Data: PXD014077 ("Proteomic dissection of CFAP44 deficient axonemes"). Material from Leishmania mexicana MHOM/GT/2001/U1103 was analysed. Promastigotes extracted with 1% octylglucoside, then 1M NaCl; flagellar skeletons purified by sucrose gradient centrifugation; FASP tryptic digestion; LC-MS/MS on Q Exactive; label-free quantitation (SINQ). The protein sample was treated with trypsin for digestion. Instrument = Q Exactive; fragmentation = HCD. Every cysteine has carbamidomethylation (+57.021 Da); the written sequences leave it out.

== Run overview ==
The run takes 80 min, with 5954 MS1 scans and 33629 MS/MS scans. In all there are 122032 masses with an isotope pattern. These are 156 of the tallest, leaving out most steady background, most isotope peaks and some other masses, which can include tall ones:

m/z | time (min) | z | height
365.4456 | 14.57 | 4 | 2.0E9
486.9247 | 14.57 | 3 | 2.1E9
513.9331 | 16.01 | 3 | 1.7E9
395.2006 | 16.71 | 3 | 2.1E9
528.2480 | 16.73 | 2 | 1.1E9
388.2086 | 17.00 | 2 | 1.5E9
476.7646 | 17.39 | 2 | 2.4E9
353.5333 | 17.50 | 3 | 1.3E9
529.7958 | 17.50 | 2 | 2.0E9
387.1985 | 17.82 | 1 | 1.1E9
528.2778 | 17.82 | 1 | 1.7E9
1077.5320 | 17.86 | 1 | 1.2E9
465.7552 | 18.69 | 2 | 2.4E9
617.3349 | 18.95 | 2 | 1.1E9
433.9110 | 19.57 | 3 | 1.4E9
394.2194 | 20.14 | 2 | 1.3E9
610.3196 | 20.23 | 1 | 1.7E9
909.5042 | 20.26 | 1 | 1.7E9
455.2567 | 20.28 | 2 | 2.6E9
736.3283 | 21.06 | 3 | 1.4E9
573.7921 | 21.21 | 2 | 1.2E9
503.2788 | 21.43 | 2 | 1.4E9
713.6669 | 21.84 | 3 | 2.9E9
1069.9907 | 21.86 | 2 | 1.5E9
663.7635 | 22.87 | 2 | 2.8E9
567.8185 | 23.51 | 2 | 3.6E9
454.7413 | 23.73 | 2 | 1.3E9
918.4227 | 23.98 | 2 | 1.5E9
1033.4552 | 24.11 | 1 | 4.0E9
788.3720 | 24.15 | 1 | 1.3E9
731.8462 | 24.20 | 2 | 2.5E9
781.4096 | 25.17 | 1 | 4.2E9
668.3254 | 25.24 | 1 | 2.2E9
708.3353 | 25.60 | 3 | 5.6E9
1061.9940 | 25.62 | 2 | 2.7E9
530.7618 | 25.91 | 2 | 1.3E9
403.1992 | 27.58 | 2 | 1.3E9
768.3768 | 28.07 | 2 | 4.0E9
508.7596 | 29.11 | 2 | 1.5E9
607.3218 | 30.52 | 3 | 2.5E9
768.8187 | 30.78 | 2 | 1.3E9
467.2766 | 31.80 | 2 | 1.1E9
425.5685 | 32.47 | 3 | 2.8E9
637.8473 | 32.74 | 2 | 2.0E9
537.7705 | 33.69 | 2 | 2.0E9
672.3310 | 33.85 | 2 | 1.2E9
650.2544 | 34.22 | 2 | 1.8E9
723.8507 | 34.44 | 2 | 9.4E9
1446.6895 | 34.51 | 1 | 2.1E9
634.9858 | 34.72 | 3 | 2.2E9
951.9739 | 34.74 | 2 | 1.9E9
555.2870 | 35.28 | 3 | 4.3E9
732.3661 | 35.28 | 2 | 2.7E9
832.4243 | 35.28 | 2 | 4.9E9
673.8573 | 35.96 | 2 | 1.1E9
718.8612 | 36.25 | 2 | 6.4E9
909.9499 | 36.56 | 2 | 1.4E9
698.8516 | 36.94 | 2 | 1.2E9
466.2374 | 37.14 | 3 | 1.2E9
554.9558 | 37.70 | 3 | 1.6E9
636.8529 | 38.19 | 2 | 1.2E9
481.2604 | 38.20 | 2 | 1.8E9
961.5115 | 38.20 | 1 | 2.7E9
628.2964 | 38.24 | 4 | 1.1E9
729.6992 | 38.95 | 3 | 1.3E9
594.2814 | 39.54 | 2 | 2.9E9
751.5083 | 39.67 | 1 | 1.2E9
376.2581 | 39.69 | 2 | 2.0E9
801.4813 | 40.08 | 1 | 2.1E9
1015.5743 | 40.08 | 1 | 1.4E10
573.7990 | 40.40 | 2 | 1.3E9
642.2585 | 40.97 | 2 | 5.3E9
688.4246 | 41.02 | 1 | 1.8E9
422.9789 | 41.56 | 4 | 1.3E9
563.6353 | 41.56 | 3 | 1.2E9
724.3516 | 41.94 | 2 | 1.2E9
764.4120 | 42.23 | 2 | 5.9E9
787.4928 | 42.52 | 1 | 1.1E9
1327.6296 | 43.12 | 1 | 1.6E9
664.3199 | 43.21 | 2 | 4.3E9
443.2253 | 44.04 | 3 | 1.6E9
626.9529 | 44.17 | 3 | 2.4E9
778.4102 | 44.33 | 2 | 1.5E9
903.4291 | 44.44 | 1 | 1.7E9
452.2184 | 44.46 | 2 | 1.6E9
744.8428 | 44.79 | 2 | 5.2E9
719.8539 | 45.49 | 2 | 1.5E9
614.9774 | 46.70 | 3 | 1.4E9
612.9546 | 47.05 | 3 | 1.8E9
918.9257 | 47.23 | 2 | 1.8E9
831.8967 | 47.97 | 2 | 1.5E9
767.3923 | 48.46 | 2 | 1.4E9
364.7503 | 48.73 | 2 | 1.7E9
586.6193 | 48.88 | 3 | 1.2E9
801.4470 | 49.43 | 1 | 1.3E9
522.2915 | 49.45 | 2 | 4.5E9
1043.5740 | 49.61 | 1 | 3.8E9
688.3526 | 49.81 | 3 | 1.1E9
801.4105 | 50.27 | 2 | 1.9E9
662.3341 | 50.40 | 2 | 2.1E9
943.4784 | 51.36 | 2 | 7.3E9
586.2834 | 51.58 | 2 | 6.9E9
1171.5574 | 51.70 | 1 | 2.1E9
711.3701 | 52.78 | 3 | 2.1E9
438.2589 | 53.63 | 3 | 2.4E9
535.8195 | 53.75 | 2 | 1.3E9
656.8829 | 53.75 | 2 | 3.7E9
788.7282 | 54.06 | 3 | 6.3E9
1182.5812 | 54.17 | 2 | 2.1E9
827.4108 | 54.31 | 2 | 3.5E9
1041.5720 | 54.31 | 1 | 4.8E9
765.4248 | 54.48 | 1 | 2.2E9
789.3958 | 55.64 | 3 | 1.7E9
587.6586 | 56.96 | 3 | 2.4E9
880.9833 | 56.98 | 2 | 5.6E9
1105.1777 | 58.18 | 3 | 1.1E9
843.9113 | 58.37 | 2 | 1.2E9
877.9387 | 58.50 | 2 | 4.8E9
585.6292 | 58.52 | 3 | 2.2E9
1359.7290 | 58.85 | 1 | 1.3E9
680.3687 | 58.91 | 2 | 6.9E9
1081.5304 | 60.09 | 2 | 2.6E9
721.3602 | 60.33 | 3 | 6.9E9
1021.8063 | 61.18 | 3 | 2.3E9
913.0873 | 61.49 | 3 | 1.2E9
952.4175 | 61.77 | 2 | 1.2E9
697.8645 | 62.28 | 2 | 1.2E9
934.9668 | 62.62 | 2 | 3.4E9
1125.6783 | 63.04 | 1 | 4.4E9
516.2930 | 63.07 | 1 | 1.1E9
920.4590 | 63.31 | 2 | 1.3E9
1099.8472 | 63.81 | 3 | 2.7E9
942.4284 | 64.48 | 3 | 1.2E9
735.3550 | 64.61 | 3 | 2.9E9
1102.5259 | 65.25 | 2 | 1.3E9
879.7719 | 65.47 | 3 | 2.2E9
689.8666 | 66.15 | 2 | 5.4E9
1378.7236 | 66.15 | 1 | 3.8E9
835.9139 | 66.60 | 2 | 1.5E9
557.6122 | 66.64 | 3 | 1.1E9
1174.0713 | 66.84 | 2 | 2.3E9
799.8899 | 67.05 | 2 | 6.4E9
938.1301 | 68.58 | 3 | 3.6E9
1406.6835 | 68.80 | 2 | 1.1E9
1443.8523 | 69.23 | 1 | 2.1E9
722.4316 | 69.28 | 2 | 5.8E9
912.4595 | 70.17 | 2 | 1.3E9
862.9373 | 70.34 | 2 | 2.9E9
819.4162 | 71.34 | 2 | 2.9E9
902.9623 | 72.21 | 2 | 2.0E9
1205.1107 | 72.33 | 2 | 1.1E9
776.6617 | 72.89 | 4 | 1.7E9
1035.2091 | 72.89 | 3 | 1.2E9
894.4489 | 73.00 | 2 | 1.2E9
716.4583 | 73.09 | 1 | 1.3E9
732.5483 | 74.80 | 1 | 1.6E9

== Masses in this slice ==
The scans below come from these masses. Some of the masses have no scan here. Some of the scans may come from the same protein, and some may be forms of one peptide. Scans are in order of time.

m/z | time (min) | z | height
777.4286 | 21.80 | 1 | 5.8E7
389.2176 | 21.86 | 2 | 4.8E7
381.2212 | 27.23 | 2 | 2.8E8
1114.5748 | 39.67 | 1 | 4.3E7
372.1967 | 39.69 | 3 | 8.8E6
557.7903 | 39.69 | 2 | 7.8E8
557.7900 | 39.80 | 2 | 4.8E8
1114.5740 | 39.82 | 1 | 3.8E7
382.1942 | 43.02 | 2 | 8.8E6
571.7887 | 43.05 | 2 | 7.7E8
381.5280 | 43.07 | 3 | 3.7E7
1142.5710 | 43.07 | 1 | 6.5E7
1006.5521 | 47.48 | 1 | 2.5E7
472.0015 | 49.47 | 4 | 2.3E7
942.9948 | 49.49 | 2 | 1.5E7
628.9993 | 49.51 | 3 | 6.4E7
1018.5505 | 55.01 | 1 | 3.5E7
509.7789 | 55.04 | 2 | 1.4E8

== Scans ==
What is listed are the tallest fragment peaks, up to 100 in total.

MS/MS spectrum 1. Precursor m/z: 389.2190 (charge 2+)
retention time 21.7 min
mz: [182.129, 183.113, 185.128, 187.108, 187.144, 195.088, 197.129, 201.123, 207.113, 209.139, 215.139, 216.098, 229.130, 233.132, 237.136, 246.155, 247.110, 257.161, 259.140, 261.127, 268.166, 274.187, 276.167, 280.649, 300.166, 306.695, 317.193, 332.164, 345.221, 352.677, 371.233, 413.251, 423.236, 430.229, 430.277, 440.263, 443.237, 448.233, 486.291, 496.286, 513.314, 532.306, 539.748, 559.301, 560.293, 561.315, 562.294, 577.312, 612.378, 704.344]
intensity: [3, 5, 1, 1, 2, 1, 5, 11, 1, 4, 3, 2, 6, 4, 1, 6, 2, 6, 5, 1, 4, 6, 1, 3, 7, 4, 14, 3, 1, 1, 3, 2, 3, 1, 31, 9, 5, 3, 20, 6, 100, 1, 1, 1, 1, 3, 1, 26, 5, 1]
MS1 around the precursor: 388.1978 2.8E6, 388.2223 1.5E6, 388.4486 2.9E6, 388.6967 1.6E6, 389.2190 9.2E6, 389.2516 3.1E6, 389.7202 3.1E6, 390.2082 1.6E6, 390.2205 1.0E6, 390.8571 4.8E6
Interpretation: TVM[Oxidation]LAAR (99%)
Marked peaks: y2 246.155 | y3 317.193 | y4 430.277 | y5 577.312 | b2 201.123 | y2-NH3 229.130 | y3-NH3 300.166 | y4-NH3 413.251 | y5-CH4SO 513.314 | y5-NH3++ 280.649 | y6-CH4SO 612.378 | b2-H2O 183.113 | b4-H2O 443.237 | int(M[Oxidation]LA) 332.164

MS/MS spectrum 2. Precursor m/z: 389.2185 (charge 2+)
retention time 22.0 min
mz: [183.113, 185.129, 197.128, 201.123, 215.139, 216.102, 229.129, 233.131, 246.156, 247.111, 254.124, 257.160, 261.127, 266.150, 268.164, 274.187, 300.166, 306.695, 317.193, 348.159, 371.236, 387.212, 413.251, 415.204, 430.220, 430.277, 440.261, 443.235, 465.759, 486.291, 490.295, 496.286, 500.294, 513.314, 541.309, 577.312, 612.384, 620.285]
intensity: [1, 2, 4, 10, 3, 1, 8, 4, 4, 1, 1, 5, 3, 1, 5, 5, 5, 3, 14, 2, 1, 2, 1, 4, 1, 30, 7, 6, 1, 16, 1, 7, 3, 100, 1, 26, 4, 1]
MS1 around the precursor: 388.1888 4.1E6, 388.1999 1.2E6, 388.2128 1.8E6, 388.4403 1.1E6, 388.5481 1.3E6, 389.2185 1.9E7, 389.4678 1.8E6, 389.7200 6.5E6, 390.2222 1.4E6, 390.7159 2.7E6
Same precursor as scan 1 and at about the same time. Shared peaks include that scan's b2, y2, y3, y4 and y5.
Interpretation: TVM[Oxidation]LAAR (99%)
Marked peaks: y2 246.156 | y3 317.193 | y4 430.277 | y5 577.312 | b2 201.123 | b3 348.159 | y2-NH3 229.129 | y3-NH3 300.166 | y4-NH3 413.251 | y5-CH4SO 513.314 | y6-CH4SO 612.384 | b2-H2O 183.113 | b4-H2O 443.235

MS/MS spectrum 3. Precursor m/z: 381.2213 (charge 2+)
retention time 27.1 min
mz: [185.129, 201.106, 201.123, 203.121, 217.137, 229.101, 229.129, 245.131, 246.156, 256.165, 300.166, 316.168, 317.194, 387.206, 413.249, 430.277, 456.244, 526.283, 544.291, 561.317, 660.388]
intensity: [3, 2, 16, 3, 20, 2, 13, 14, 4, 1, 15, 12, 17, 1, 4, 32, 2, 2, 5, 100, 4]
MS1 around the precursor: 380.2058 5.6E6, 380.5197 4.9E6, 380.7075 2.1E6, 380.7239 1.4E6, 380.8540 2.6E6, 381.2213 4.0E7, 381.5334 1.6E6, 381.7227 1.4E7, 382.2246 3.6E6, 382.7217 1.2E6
Compared with scan 2, the neutral mass is about 15.99 Da lighter. The peaks in common include that scan's b2, y2, y3 and y4. Shifted by that mass: scan 2's y5 to 561.317.
Interpretation: TVMLAAR (99%)
Marked peaks: y2 246.156 | y3 317.194 | y4 430.277 | y5 561.317 | y6 660.388 | b2 201.123 | y2-NH3 229.129 | y3-NH3 300.166 | y4-NH3 413.249 | y5-NH3 544.291 | int(LA) 185.129 | int(ML-CO) 217.137 | int(ML) 245.131 | int(LAA) 256.165 | int(MLA) 316.168 | int(MLAA) 387.206

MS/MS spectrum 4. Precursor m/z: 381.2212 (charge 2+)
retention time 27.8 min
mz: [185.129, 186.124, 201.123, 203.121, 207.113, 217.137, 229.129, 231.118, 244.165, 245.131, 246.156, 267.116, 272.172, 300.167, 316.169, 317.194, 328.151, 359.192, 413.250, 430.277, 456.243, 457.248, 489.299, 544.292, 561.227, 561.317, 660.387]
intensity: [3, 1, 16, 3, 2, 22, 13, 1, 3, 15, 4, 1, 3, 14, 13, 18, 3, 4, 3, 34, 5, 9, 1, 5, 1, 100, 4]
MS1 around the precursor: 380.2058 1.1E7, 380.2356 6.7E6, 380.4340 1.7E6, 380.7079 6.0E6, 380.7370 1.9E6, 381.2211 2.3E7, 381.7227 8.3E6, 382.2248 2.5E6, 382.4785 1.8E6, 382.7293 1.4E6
Same precursor as scan 3. The peaks in common include scan 3's b2, y2, y3, y4, y5 and y6.
Interpretation: TVMLAAR (99%)
Marked peaks: y2 246.156 | y3 317.194 | y4 430.277 | y5 561.317 | y6 660.387 | b2 201.123 | y2-NH3 229.129 | y3-NH3 300.167 | y4-NH3 413.250 | y5-NH3 544.292 | int(LA) 185.129 | int(VM-CO) 203.121 | int(ML-CO) 217.137 | int(VM) 231.118 | int(ML) 245.131 | int(MLA) 316.169

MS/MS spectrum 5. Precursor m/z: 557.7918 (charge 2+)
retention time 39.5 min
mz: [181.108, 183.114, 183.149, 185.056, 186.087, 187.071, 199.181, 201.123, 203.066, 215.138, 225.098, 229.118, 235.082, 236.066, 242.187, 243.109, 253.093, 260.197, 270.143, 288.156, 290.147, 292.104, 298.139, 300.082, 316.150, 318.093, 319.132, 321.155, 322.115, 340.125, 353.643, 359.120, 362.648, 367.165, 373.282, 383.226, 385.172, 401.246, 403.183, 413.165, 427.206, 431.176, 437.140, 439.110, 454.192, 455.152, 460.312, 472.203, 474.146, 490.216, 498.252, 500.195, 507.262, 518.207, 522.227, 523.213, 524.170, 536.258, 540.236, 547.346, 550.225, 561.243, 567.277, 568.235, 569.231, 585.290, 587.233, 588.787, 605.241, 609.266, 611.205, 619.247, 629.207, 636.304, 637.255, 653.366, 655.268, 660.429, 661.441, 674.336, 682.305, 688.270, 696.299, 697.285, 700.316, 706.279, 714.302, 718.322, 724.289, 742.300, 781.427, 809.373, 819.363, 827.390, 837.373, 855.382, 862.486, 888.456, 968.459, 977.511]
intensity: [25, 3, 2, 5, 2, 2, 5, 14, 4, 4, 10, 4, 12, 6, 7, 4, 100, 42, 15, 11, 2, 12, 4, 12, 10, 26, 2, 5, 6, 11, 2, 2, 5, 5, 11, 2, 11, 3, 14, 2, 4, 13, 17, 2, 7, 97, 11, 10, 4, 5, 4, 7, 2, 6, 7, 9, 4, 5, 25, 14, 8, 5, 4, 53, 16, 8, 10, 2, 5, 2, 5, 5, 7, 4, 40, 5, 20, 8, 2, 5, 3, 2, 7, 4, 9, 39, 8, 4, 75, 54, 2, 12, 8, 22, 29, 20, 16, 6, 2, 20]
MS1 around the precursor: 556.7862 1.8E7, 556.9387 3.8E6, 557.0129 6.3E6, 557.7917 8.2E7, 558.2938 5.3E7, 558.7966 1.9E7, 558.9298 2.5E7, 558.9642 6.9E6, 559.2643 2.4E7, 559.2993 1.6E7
Interpretation: HDSDISSLLK (99%)
Marked peaks: y2 260.197 | y3 373.282 | y4 460.312 | y5 547.346 | y6 660.429 | y8 862.486 | y9 977.511 | b2 253.093 | b3 340.125 | b4 455.152 | b5 568.235 | b6 655.268 | b7 742.300 | b8 855.382 | b9 968.459 | y2-H2O 242.187 | b2-H2O 235.082 | b3-H2O 322.115 | b4-H2O 437.140 | b5-H2O 550.225 | b6-H2O 637.255 | b6-H2O++ 319.132 | b7-H2O 724.289 | b7-H2O++ 362.648 | b8-H2O 837.373 | a2 225.098 | a7 714.302 | a8 827.390 | int(IS-H2O) 183.114 | int(DS-H2O) 185.056 | int(IS) 201.123 | int(DS) 203.066 | int(DI) 229.118 | int(ISS-H2O) 270.143 | int(ISS) 288.156 | int(SDI-H2O) 298.139 | int(DSD-H2O) 300.082 | int(SDI) 316.150 | int(DSD) 318.093 | int(SDIS) 403.183 | int(DSDI) 431.176

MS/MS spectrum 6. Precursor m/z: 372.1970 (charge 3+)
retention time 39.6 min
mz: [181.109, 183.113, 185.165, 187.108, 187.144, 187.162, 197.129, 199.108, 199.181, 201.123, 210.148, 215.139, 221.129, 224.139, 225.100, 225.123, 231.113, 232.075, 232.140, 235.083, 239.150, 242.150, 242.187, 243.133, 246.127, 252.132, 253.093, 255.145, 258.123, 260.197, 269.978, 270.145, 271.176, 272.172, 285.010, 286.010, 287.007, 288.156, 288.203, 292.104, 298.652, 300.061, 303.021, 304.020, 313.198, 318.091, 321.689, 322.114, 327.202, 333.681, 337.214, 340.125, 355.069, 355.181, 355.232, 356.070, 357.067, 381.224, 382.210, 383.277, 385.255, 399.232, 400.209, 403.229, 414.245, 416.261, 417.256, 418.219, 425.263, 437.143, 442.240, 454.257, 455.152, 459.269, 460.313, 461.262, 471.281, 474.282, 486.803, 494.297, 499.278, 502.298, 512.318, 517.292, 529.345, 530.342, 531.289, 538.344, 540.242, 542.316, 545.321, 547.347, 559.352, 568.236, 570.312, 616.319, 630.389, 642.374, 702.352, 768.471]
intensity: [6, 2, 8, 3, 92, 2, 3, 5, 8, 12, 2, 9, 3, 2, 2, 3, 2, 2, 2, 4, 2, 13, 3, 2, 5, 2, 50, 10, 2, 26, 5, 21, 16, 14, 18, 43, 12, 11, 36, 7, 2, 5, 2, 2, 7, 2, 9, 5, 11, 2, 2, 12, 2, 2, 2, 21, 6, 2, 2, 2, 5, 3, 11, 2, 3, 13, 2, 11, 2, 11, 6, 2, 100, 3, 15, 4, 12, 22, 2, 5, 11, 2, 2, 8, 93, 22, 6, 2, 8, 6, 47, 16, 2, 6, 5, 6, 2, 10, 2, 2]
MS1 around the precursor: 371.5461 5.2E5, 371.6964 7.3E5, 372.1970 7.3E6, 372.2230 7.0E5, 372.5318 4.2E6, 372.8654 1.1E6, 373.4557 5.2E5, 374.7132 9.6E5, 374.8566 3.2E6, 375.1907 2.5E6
Same neutral mass as scan 5, at another charge and at about the same time. Shared peaks include that scan's b2, b3, b4, b5, y2, y4 and y5.
Interpretation: HDSDISSLLK (99%)
Marked peaks: y2 260.197 | y3++ 187.144 | y4 460.313 | y5 547.347 | b2 253.093 | b3 340.125 | b4 455.152 | b5 568.236 | y2-H2O 242.187 | b2-H2O 235.083 | b3-H2O 322.114 | b4-H2O 437.143 | a2 225.100 | a5 540.242 | int(ISS-H2O) 270.145 | int(ISS) 288.156 | int(DSD) 318.091
Further peaks fit a co-eluting peptide: RWGVACLPR (3+), giving y2 272.172 | y3 385.255 | b3 400.209 | b4 499.278 | b5 570.312 | y5 616.319

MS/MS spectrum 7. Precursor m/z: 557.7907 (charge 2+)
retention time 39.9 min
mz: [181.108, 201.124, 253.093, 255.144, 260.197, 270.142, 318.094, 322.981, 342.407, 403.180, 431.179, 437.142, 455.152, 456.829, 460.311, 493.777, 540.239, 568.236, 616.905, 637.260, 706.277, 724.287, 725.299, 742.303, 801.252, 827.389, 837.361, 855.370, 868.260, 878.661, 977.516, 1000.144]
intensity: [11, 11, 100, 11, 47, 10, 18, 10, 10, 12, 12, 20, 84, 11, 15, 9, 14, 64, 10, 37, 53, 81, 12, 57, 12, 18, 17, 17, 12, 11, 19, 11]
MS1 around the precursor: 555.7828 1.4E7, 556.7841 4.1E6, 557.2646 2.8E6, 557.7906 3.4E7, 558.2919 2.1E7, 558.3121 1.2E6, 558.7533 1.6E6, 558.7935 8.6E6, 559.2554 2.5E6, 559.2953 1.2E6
Same precursor as scan 5 and at about the same time. Recurring here: that scan's b2, b4, b5, b7, y2, y4 and y9.
Interpretation: HDSDISSLLK (99%)
Marked peaks: y2 260.197 | y4 460.311 | y9 977.516 | b2 253.093 | b4 455.152 | b5 568.236 | b7 742.303 | b4-H2O 437.142 | b6-H2O 637.260 | b7-H2O 724.287 | a5 540.239 | int(IS) 201.124 | int(DSD) 318.094 | int(SDIS) 403.180 | int(DSDI) 431.179

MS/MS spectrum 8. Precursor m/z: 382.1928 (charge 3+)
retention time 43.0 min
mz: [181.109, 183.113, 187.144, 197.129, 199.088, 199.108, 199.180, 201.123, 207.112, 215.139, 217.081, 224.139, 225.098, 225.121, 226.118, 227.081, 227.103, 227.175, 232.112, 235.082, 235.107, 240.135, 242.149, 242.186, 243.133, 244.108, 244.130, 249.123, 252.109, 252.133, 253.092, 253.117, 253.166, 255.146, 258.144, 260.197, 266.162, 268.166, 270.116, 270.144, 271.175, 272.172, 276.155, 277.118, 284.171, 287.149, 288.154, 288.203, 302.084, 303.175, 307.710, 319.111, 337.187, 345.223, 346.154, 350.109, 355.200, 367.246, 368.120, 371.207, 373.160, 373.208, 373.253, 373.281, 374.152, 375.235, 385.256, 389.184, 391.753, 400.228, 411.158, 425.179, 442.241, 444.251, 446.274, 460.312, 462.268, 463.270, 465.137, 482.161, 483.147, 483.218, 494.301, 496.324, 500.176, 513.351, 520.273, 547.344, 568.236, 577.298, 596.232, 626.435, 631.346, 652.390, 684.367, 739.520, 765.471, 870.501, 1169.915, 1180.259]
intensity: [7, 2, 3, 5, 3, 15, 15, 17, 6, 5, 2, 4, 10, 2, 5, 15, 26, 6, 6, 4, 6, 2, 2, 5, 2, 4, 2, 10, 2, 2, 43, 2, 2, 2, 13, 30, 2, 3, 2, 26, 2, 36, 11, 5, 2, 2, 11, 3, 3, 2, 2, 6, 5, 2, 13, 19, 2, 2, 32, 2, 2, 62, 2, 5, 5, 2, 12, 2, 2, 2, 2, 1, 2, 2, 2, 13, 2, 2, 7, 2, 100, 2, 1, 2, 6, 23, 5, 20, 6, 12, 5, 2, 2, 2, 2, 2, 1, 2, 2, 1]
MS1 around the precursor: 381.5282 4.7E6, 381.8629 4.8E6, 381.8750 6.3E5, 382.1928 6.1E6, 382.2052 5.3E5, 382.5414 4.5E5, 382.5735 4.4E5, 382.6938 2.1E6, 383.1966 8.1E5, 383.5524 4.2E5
Interpretation: HDDDISSLLK at M+2 (90%)
Marked peaks: y2 260.197 | y3 373.281 | y3++ 187.144 | y4 460.312 | y5 547.344 | b2 253.092 | b3 368.120 | b4 483.147 | b5 596.232 | y2-H2O 242.186 | b2-H2O 235.082 | b3-H2O 350.109 | b4-H2O 465.137 | a2 225.098 | a5 568.236 | int(ISS-H2O) 270.144 | int(ISS) 288.154

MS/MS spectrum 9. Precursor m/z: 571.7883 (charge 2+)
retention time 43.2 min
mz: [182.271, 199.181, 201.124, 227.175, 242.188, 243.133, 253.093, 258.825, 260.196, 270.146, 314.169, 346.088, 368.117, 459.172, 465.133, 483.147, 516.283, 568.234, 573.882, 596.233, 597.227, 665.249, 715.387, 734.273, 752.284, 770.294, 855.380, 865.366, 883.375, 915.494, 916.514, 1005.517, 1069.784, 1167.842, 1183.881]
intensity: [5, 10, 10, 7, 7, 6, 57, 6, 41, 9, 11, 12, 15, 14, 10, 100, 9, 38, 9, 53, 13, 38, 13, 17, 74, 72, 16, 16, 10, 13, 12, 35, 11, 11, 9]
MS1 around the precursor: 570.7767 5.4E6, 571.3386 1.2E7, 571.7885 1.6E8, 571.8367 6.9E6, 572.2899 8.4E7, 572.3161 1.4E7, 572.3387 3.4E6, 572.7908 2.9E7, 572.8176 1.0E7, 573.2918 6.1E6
Interpretation: HDDDISSLLK (99%)
Marked peaks: y2 260.196 | y9 1005.517 | b2 253.093 | b3 368.117 | b4 483.147 | b5 596.233 | b7 770.294 | b8 883.375 | y2-H2O 242.188 | b4-H2O 465.133 | b6-H2O 665.249 | b7-H2O 752.284 | b8-H2O 865.366 | a5 568.234 | a8 855.380 | int(LL-CO) 199.181 | int(IS) 201.124 | int(LL) 227.175 | int(DDD) 346.088 | int(DDDI) 459.172

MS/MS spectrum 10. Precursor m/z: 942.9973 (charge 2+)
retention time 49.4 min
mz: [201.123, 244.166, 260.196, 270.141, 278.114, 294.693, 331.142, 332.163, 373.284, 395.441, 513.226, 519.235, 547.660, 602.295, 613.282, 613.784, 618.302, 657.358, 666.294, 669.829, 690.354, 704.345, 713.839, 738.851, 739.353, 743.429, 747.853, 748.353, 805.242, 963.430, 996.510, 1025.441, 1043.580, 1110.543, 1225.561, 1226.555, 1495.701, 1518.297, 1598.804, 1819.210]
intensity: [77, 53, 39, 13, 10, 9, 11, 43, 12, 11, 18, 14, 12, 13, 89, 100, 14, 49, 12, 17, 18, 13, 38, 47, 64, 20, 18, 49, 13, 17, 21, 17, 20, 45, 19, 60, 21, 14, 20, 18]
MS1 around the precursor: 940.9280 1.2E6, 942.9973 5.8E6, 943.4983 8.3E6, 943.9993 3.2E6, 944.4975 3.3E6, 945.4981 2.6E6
Against scan 9, this peptide measures about 742.42 Da heavier. Shared peaks include scan 9's y2. Moved by the same mass: scan 9's b3 to 1110.543 (b10 here), b4 to 1225.561 (b11 here).
Interpretation: TVMLAARHDDDISSLLK (99%)
Marked peaks: y2 260.196 | y3 373.284 | b2 201.123 | b3 332.163 | b7 743.429 | b10 1110.543 | b11 1225.561 | b11++ 613.282 | b12++ 669.829 | b13-H2O++ 704.345 | b14-NH3 1495.701 | b14-H2O++ 747.853 | b14-NH3++ 748.353 | b11++ isotope 613.784

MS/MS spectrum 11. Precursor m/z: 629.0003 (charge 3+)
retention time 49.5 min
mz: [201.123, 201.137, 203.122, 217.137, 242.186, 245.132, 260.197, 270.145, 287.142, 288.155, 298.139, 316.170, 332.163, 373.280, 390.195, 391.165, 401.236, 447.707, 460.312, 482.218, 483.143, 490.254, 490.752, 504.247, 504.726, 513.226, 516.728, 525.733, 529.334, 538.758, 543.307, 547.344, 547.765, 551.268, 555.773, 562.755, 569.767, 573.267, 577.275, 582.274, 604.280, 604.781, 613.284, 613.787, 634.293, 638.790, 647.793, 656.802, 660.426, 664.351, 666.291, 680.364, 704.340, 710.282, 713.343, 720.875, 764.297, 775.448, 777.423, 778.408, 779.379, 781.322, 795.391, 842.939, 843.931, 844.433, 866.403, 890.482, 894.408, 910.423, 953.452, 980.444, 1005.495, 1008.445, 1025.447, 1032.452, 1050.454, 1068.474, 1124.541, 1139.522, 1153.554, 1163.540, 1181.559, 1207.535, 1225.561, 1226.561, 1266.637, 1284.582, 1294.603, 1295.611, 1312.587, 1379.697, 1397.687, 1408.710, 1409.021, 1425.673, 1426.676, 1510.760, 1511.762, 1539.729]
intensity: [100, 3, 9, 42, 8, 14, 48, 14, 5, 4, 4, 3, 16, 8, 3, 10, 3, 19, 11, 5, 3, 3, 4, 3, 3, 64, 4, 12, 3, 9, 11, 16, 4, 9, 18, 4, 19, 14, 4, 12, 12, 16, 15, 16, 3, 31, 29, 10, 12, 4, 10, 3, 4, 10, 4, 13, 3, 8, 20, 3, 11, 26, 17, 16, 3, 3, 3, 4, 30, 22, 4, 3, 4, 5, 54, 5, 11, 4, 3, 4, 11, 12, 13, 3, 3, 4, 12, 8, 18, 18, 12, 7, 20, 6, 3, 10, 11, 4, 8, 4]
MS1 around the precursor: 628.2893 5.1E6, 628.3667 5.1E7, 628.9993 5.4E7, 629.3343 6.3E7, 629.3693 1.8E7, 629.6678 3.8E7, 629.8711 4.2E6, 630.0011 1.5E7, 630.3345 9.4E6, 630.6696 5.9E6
The same neutral mass as scan 10, at another charge and at about the same time. Shared peaks include scan 10's b2, b3, b11, b11++, y2 and y3.
Interpretation: TVMLAARHDDDISSLLK (99%)
Marked peaks: y2 260.197 | y3 373.280 | y4 460.312 | y5 547.344 | y6 660.426 | y7 775.448 | y8 890.482 | y13++ 720.875 | y14++ 777.423 | y15++ 842.939 | b2 201.123 | b3 332.163 | b10++ 555.773 | b11 1225.561 | b11++ 613.284 | b13 1425.673 | b13++ 713.343 | y2-H2O 242.186 | y5-H2O 529.334 | b11-H2O++ 604.280 | b13-H2O++ 704.340 | a13 1397.687 | int(ISS-H2O) 270.145 | int(ISS) 288.155 | int(MLA) 316.170 | int(ISSL) 401.236 | int(HDDD) 483.143 | b11-H2O++ isotope 604.781 | b11++ isotope 613.787 | b11 isotope 1226.561 | b13 isotope 1426.676

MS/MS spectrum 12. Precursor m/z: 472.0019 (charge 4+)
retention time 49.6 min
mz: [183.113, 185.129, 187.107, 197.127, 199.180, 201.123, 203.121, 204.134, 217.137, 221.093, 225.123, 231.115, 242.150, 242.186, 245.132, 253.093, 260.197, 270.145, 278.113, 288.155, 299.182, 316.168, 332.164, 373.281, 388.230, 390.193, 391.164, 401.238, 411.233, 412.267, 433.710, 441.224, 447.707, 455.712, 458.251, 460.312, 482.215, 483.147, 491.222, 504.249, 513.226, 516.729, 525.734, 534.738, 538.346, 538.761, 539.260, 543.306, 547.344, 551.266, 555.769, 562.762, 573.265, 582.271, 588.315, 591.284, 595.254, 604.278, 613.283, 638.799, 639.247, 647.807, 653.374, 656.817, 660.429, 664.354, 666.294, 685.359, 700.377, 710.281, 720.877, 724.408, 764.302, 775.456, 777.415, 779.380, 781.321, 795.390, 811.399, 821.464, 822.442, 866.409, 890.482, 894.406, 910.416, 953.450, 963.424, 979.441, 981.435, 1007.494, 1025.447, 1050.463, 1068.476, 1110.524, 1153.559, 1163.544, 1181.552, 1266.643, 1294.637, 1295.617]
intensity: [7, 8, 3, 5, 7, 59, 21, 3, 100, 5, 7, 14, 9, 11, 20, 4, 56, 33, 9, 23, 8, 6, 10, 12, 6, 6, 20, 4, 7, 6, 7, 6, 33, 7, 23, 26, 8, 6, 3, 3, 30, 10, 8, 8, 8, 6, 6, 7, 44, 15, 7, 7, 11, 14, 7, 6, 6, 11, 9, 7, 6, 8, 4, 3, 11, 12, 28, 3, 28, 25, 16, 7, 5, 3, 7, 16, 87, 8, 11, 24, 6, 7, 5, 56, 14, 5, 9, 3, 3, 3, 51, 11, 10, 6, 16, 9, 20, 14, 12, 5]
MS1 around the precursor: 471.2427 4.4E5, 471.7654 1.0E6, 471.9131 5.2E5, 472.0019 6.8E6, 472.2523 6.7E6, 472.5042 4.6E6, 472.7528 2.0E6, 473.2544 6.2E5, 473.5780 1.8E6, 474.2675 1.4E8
The same neutral mass as scan 11, in a different charge state and at about the same time. The peaks in common include scan 11's y3, y4, y5, y6, y7, y8, y13++ and y14++.
Interpretation: TVMLAARHDDDISSLLK (99%)
Marked peaks: y2 260.197 | y3 373.281 | y4 460.312 | y5 547.344 | y6 660.429 | y7 775.456 | y7++ 388.230 | y8 890.482 | y12++ 685.359 | y13++ 720.877 | y14++ 777.415 | b2 201.123 | b3 332.164 | b10++ 555.769 | b11++ 613.283 | y2-H2O 242.186 | b2-H2O 183.113 | b11-H2O++ 604.278 | int(ISS-H2O) 270.145 | int(ISS) 288.155 | int(AAR) 299.182 | int(MLA) 316.168 | int(ISSL) 401.238 | int(LAAR) 412.267 | int(HDDD) 483.147
Further peaks fit a co-eluting peptide: MAYGGLPADIHIR (3+), giving y4 538.346 | y5 653.374 | y6 724.408 | y7 821.464

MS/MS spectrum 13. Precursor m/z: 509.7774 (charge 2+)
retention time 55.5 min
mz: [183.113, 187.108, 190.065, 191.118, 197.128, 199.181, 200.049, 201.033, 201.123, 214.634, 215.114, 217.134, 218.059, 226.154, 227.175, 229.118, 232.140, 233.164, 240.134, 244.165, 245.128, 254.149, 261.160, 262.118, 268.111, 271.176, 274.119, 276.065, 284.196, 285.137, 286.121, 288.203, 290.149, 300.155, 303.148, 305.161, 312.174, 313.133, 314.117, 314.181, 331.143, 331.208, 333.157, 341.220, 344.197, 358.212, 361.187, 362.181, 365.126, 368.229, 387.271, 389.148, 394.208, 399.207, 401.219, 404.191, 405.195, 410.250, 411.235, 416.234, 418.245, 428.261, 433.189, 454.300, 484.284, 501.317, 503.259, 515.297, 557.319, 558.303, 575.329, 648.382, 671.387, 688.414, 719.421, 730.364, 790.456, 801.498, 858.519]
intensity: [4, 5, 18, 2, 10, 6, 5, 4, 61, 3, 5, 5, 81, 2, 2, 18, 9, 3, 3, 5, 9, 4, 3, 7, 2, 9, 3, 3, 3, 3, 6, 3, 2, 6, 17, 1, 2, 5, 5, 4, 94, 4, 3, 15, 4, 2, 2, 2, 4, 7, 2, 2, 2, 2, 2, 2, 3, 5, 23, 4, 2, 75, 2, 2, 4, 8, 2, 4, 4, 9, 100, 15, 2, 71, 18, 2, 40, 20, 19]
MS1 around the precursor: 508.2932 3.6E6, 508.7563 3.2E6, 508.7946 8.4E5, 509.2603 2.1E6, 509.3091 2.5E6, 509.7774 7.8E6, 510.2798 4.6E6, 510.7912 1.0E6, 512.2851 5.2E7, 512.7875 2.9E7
Interpretation: CGLIFPVGR (99%)
Marked peaks: y2 232.140 | y3 331.208 | y4 428.261 | y4++ 214.634 | y5 575.329 | y6 688.414 | y7 801.498 | y8 858.519 | b2 218.059 | b3 331.143 | y2-NH3 215.114 | y3-NH3 314.181 | y4-H2O 410.250 | y4-NH3 411.235 | y5-NH3 558.303 | y6-NH3 671.387 | b2-H2O 200.049 | b3-H2O 313.133 | a2 190.065 | a3 303.148 | int(PV) 197.128 | int(LI-CO) 199.181 | int(FP-CO) 217.134 | int(LI) 227.175 | int(IF-CO) 233.164 | int(FP) 245.128 | int(PVG) 254.149 | int(IF) 261.160 | int(GLI) 284.196 | int(FPV) 344.197 | int(IFP) 358.212 | int(FPVG) 401.219
Further peaks fit a co-eluting peptide: DIAAFNVIR (2+), giving b2 229.118 | y2 288.203 | b3 300.155 | y3 387.271 | y4 501.317 | y5 648.382 | y6 719.421 | y7 790.456

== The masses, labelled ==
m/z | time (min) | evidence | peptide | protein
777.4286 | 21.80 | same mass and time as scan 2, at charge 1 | TVM[Oxidation]LAAR | Histone H2A (E9ALP9)
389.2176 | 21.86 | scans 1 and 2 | TVM[Oxidation]LAAR | Histone H2A (E9ALP9)
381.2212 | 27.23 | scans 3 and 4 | TVMLAAR | Histone H2A (E9ALP9)
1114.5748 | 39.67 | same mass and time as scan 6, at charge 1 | HDSDISSLLK | a variant or close relative of Histone H2A (E9ALP9)
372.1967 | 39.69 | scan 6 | HDSDISSLLK | a variant or close relative of Histone H2A (E9ALP9)
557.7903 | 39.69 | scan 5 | HDSDISSLLK | a variant or close relative of Histone H2A (E9ALP9)
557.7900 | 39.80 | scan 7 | HDSDISSLLK | a variant or close relative of Histone H2A (E9ALP9)
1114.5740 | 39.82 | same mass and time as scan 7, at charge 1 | HDSDISSLLK | a variant or close relative of Histone H2A (E9ALP9)
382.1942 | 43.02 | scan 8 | HDDDISSLLK at M+2 | Histone H2A (E9ALP9)
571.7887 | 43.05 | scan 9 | HDDDISSLLK | Histone H2A (E9ALP9)
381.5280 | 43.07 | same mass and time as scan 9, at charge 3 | HDDDISSLLK | Histone H2A (E9ALP9)
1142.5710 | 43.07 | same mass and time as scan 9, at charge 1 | HDDDISSLLK | Histone H2A (E9ALP9)
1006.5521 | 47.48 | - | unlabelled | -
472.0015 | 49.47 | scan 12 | TVMLAARHDDDISSLLK | Histone H2A (E9ALP9)
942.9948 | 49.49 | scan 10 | TVMLAARHDDDISSLLK | Histone H2A (E9ALP9)
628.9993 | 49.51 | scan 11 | TVMLAARHDDDISSLLK | Histone H2A (E9ALP9)
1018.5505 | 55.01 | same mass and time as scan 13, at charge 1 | CGLIFPVGR | Histone H2A (E9ALP9)
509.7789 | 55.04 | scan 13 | CGLIFPVGR | Histone H2A (E9ALP9)

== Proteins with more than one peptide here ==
- Scans 1, 2, 3, 4, 5, 6, 7, 8, 9, 10, 11, 12 and 13: 5 peptides of Histone H2A (LMXM_08_29_1720, E9ALP9) or of its close relatives.